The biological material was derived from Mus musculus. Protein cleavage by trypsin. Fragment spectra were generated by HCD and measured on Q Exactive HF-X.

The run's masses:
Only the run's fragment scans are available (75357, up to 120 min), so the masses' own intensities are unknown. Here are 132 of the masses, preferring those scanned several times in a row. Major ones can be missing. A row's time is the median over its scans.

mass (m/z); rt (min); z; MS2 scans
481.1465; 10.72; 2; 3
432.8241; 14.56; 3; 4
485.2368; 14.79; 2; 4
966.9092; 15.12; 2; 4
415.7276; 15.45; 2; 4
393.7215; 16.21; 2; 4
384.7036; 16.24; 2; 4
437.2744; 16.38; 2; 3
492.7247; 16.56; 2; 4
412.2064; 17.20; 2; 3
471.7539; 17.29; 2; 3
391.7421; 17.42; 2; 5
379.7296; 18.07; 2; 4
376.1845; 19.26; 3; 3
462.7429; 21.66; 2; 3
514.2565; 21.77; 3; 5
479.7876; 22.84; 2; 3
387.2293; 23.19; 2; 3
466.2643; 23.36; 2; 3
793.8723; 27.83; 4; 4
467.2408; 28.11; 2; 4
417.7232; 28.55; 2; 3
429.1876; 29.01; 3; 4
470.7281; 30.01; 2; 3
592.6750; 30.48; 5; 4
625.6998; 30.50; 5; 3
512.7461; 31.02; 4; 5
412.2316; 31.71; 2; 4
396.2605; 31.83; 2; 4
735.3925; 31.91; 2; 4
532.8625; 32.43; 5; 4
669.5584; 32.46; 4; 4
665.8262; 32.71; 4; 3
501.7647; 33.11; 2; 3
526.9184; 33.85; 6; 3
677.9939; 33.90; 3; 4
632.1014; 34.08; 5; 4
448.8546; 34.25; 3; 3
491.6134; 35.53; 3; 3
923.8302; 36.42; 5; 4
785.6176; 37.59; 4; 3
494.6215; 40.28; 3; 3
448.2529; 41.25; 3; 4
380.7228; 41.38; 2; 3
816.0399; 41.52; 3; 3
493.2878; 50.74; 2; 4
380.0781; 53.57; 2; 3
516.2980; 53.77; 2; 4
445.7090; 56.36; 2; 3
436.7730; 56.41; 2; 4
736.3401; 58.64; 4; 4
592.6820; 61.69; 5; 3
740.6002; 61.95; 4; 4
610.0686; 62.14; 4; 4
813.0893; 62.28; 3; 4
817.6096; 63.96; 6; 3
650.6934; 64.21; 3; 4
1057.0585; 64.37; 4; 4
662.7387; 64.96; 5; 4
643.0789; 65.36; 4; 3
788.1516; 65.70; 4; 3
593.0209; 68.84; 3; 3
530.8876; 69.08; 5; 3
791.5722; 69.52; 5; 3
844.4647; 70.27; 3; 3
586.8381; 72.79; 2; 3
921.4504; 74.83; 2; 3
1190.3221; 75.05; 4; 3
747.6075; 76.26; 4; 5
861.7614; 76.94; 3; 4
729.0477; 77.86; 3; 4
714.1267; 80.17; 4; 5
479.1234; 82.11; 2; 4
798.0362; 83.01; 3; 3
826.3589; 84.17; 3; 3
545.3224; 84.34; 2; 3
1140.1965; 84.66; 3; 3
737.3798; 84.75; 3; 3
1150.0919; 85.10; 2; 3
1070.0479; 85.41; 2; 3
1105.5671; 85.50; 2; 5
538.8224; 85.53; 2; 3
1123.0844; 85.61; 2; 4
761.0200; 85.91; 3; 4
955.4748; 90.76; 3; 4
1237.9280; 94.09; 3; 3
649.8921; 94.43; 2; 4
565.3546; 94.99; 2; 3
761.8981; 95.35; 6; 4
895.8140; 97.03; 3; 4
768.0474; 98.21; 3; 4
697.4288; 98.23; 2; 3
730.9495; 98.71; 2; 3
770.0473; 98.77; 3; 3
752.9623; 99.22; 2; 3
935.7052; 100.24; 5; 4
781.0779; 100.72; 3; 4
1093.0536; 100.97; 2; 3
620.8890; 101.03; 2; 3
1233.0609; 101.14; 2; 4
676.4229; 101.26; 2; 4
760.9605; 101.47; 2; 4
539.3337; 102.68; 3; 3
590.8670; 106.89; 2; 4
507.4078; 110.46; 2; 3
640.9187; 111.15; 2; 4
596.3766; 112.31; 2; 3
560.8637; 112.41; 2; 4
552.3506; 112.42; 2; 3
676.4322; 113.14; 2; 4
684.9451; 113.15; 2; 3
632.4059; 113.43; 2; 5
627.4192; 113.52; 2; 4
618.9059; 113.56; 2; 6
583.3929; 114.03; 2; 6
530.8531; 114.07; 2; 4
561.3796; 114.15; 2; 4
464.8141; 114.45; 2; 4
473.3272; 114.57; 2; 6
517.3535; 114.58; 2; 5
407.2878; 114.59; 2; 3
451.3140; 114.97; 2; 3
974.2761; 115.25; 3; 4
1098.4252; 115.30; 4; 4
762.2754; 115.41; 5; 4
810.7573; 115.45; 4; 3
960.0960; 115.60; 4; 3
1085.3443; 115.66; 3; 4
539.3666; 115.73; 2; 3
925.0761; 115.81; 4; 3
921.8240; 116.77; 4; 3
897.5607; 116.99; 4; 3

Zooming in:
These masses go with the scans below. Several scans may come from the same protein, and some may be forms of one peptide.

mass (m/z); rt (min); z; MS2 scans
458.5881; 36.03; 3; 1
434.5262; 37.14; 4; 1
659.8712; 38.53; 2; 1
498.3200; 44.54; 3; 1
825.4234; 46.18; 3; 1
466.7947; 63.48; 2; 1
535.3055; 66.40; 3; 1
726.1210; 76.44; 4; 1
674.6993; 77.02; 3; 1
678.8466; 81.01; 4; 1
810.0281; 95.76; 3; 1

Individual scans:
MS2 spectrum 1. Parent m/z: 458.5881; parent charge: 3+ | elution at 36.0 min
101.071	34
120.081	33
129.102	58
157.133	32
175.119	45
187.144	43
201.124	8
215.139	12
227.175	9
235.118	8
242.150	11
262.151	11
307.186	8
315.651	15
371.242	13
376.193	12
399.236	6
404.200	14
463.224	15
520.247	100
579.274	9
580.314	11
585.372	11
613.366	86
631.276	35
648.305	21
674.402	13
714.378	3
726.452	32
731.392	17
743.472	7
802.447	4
Ion assignments: imm. Q 101.07, y1 175.12, a2 187.14, b2 215.14, int(LQ) 242.15, y2 262.15, b5^2+ 307.19, y6-H2O^2+ 315.65, b3 371.24, y3 376.19, int(RLE) 399.24, y4 463.22, y5 520.25, y10^2+ 580.31, a5 585.37, b5 613.37, y6-NH3 631.28, y6 648.31, b6 726.45
Top hit: TIRLELQGSNSR (prob. 0.99)
Protein: Nucleolin (Ncl, P09405)

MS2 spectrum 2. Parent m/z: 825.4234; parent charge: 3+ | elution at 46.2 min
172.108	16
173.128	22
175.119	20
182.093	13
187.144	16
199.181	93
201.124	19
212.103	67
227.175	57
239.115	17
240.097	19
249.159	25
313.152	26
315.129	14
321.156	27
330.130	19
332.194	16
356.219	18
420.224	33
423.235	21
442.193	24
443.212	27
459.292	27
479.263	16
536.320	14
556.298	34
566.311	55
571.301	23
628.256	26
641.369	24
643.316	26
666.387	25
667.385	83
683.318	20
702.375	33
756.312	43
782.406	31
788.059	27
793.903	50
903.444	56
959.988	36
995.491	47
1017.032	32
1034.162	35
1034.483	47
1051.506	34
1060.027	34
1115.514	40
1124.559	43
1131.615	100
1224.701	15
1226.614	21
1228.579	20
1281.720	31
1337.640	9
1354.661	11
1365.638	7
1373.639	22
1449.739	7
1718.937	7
Ion assignments: a2 199.18, y2-NH3 201.12, b2 227.18, int(EEA) 330.13, b3 356.22, y8^2+ 420.22, int(LEEA) 443.21, y4 459.29, b5 556.30, y7 702.38, y18^2+ 903.44, y19^2+ 959.99, y20^2+ 995.49, y21-NH3^2+ 1051.51, y21^2+ 1060.03, y22^2+ 1124.56, y13 1226.61, y14-NH3 1337.64, y14 1354.66
Top hit: LLEEALISNHQAAGSTHGADLQAK (prob. 0.90)
Protein: ATP-dependent DNA helicase Q5 (Recql5, Q8VID5)

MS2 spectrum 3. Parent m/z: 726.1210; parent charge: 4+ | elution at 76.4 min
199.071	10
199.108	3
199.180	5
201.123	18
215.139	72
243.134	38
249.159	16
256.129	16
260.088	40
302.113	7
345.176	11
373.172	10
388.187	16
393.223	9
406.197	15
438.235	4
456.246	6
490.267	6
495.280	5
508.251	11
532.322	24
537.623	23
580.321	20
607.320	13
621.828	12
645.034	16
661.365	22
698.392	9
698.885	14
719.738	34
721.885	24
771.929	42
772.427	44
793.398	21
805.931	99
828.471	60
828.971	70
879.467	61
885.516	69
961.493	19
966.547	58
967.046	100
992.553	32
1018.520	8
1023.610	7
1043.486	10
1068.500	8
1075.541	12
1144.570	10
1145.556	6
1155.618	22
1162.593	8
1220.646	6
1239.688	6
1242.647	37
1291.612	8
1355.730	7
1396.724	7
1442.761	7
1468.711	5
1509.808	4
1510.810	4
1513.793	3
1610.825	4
Ion assignments: int(PAS) 256.13, b3 260.09, a4 345.18, b4 373.17, int(PASLS) 456.25, int(FKVD) 490.27, y5 532.32, y15^3+ 537.62, y11^2+ 621.83, y6 661.37, y13^2+ 721.89, y15^2+ 805.93, y8 879.47, b9 961.49, y9 992.55, b10 1018.52, b11 1075.54, b12-H2O 1144.57, b12-NH3 1145.56, y10 1155.62, y11 1242.65, b13 1291.61, y12 1355.73, y13 1442.76, y14 1513.79
Top hit: SGDIFKVDVGGSEPASLSYLAFEGATKR (prob. 0.99)
Protein: Exosome complex component RRP40 (Exosc3, Q7TQK4)

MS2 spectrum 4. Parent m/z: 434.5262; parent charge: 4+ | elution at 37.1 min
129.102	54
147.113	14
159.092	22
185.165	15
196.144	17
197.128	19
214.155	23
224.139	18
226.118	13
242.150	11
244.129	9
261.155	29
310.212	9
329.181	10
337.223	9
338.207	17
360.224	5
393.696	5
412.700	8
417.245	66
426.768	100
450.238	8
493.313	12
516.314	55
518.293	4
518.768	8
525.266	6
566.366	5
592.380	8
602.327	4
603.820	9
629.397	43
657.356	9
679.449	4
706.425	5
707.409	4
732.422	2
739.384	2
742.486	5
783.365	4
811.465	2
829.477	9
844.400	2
Ion assignments: y1-H2O 129.10, y1 147.11, y2-NH3 244.13, y2 261.16, y4 518.29, b6-NH3 566.37, y6 732.42, y7-H2O 811.47, y7 829.48
Top hit: VKGGLKPLIPTLEKNK (prob. 0.90)
Protein: Pumilio homolog 3 (Pum3, Q8BKS9)

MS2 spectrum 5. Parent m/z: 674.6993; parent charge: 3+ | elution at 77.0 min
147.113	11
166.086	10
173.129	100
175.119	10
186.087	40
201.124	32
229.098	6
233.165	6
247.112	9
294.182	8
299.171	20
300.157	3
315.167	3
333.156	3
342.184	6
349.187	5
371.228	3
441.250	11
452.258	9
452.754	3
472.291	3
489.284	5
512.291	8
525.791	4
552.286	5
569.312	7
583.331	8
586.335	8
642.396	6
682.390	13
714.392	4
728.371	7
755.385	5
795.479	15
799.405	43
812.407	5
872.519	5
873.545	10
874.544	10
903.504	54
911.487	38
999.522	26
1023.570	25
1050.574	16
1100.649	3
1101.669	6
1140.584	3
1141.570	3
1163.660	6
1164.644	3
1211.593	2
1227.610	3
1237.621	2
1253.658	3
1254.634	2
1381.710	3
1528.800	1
Ion assignments: y1 147.11, a2 173.13, b2 201.12, y2 294.18, int(PML) 342.18, y3 441.25, y8^2+ 512.29, y4-NH3 552.29, y4 569.31, int(PMLLQ) 583.33, y5 682.39, y6 795.48, y15^2+ 911.49, b9 999.52, y8 1023.57, b11 1227.61
Top hit: TVAQRLNTDPMLLQFFK (prob. 0.99)
Protein: Ubiquitin carboxyl-terminal hydrolase 7 (Usp7, Q6A4J8)
Looks chimeric with: GQIFPTVNGLFR (2+), giving y1 175.12, b2 186.09, b3 299.17, y8 903.50, y9 1050.57, y10 1163.66

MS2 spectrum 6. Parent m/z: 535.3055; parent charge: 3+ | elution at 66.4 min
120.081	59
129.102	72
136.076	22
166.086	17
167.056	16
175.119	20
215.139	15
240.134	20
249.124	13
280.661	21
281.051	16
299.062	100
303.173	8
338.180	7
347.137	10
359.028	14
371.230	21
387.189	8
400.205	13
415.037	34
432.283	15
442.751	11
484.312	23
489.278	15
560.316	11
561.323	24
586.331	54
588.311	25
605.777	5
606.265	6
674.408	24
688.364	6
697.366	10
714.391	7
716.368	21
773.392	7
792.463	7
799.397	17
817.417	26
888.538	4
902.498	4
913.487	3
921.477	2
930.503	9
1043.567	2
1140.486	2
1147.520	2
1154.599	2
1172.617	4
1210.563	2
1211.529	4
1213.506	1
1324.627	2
Ion assignments: int(LEK) 371.23, b8-H2O^2+ 400.21, y4 432.28, int(LLEK) 484.31, a6 560.32, y5 561.32, b6 588.31, y6 674.41, b7 716.37, b8-H2O 799.40, b8 817.42, y8 888.54, b9 930.50, b11 1172.62
Top hit: SSSRGIQTLLEKLTA (prob. 0.90)
Protein: Pumilio homolog 3 (Pum3, Q8BKS9)

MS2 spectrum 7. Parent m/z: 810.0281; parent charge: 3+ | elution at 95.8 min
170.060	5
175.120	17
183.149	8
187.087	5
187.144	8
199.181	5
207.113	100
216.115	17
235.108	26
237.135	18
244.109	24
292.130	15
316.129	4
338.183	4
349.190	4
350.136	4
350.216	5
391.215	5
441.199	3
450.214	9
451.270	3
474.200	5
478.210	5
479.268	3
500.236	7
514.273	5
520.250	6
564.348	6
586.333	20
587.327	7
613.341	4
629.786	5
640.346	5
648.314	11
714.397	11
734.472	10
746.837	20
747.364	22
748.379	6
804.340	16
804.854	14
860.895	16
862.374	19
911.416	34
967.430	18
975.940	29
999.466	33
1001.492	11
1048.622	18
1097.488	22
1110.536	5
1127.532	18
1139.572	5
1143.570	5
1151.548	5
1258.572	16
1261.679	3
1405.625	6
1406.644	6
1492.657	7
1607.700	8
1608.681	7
Ion assignments: y1 175.12, a2 207.11, int(GW-CO) 216.12, b2 235.11, int(GW) 244.11, b3 292.13, int(WE) 316.13, int(DSF) 350.14, y3 391.22, a4 450.21, int(GWET) 474.20, b4 478.21, y8^2+ 500.24, y4 520.25, y10^2+ 629.79, y5 648.31, y12^2+ 746.84, y13^2+ 804.34, y14^2+ 860.90, y15^2+ 911.42, y16-NH3^2+ 967.43, y16^2+ 975.94, y8 999.47, y18^2+ 1097.49, y9 1127.53, y10 1258.57, y11 1405.63, y12 1492.66, y13 1607.70
Top hit: SFGWETLDSFMQHDVQELCR (prob. 0.99)
Protein: Ubiquitin carboxyl-terminal hydrolase 7 (Usp7, Q6A4J8)

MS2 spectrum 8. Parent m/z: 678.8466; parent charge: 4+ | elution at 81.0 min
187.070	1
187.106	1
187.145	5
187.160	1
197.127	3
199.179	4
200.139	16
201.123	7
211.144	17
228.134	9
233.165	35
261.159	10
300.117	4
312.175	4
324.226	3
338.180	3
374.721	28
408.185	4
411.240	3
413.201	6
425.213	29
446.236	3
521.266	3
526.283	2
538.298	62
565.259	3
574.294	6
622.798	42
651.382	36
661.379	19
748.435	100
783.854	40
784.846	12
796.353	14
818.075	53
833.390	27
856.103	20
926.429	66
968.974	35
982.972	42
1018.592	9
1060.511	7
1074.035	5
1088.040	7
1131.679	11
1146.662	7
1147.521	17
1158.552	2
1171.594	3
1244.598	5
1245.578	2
Ion assignments: int(IS) 201.12, int(LP) 211.14, a2 233.17, b2 261.16, int(LPL) 324.23, y2 338.18, y6^2+ 374.72, y3-NH3 408.19, y3 425.21, y4-NH3 521.27, y4 538.30, y5 651.38, y6 748.44, b12^2+ 783.85, y19^3+ 818.08, b13^2+ 833.39, b14^2+ 926.43, b15^2+ 982.97, b17^2+ 1088.04, y9 1146.66
Top hit: FLTEQMMERREDVWLPLISYR (prob. 0.90)
Protein: Cohesin subunit SA-1 (Stag1, Q9D3E6)

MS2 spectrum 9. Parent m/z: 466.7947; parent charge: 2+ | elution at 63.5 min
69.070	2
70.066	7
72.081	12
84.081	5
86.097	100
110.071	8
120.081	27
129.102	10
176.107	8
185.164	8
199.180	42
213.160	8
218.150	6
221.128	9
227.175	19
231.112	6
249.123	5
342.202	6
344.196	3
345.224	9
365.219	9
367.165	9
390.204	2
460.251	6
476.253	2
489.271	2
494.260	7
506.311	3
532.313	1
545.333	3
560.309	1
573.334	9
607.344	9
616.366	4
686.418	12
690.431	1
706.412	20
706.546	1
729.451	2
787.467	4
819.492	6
Ion assignments: imm. V 72.08, imm. K-NH3 84.08, imm. L/I 86.10, imm. F 120.08, y1-H2O 129.10, int(LV-CO) 185.16, a2 199.18, int(LV) 213.16, y2 218.15, b2 227.18, int(VIE) 342.20, y3 365.22, int(IEF) 390.20, y4-H2O 476.25, int(VIEF) 489.27, y4 494.26, y5 607.34, y6 706.41, y7 819.49
Top hit: ILVIEFAK (prob. 0.99)
Protein: RNA-binding protein 41 (Rbm41, Q8JZV4)

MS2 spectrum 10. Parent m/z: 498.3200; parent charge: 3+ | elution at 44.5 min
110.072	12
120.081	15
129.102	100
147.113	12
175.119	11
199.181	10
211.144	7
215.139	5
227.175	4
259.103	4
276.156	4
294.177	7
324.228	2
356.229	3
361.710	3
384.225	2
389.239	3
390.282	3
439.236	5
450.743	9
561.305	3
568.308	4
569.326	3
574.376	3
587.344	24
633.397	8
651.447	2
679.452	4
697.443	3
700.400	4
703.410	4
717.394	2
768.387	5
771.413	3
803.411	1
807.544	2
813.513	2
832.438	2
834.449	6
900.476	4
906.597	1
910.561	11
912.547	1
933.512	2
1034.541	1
Against scan 4, this peptide measures about 242.14 Da lighter. Recurring here: that scan's y1. Moved by the same mass: that scan's y4 to 276.16 (y2 here), y7 to 587.34 (y5 here).
Ion assignments: y1-H2O 129.10, y1 147.11, b2-NH3 211.14, y2 276.16, y5^2+ 294.18, int(PLI) 324.23, int(KGGL) 356.23, y3 389.24, y5-H2O 569.33, y5 587.34, y12^2+ 633.40, y13^2+ 697.44, y7 813.51, b9 906.60, y8 910.56
Top hit: VKGGLKPLIPTLEK (prob. 0.99)
Protein: Pumilio homolog 3 (Pum3, Q8BKS9)

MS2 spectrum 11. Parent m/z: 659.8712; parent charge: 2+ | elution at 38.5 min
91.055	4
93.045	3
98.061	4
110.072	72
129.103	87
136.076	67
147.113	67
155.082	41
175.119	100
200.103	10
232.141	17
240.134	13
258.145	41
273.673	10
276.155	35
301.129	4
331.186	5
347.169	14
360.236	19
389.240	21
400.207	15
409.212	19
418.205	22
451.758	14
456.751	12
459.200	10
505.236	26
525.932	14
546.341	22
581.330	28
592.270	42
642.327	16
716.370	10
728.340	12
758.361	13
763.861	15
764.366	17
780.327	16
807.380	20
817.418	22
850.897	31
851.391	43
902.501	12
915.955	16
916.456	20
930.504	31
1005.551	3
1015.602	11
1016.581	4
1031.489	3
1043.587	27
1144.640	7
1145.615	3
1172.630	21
Against scan 6, the neutral mass is about 285.17 Da lighter. Recurring here: that scan's b7, b8, b9 and b11. Shifted by that mass: scan 6's y4 to 147.11 (y1 here), y5 to 276.16 (y2 here), y6 to 389.24 (y3 here).
Ion assignments: y1-H2O 129.10, y1 147.11, y2-H2O 258.15, y2 276.16, y3 389.24, b8-H2O^2+ 400.21, b8^2+ 409.21, b4 418.21, b9-H2O^2+ 456.75, b7 716.37, b8 817.42, a9 902.50, b9 930.50, b10 1043.59, a11 1144.64, b11 1172.63
Top hit: SSSRGIQTLLEK (prob. 0.99)
Protein: Pumilio homolog 3 (Pum3, Q8BKS9)

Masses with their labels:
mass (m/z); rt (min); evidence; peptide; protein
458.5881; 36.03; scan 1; TIRLELQGSNSR; Ncl
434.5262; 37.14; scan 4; VKGGLKPLIPTLEKNK; Pum3
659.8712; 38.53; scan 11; SSSRGIQTLLEK; Pum3
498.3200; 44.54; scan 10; VKGGLKPLIPTLEK; Pum3
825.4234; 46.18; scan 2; LLEEALISNHQAAGSTHGADLQAK; Recql5
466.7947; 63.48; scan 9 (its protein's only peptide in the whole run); ILVIEFAK; Rbm41 (rests on one peptide)
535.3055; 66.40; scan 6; SSSRGIQTLLEKLTA; Pum3
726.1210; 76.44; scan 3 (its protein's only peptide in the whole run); SGDIFKVDVGGSEPASLSYLAFEGATKR; Exosc3 (rests on one peptide)
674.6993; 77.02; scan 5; TVAQRLNTDPMLLQFFK; Usp7
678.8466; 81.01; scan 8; FLTEQMMERREDVWLPLISYR; Stag1
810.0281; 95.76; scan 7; SFGWETLDSFMQHDVQELCR; Usp7

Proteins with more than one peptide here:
- Scans 4, 6, 10 and 11: 4 peptides of Pumilio homolog 3 (Pum3, Q8BKS9). These scans cover residues 617-647 of its 647 residues.
- Scans 5 and 7: 2 peptides of Ubiquitin carboxyl-terminal hydrolase 7 (Usp7, Q6A4J8). These scans cover residues 283-302 and 826-842 of its 1103 residues.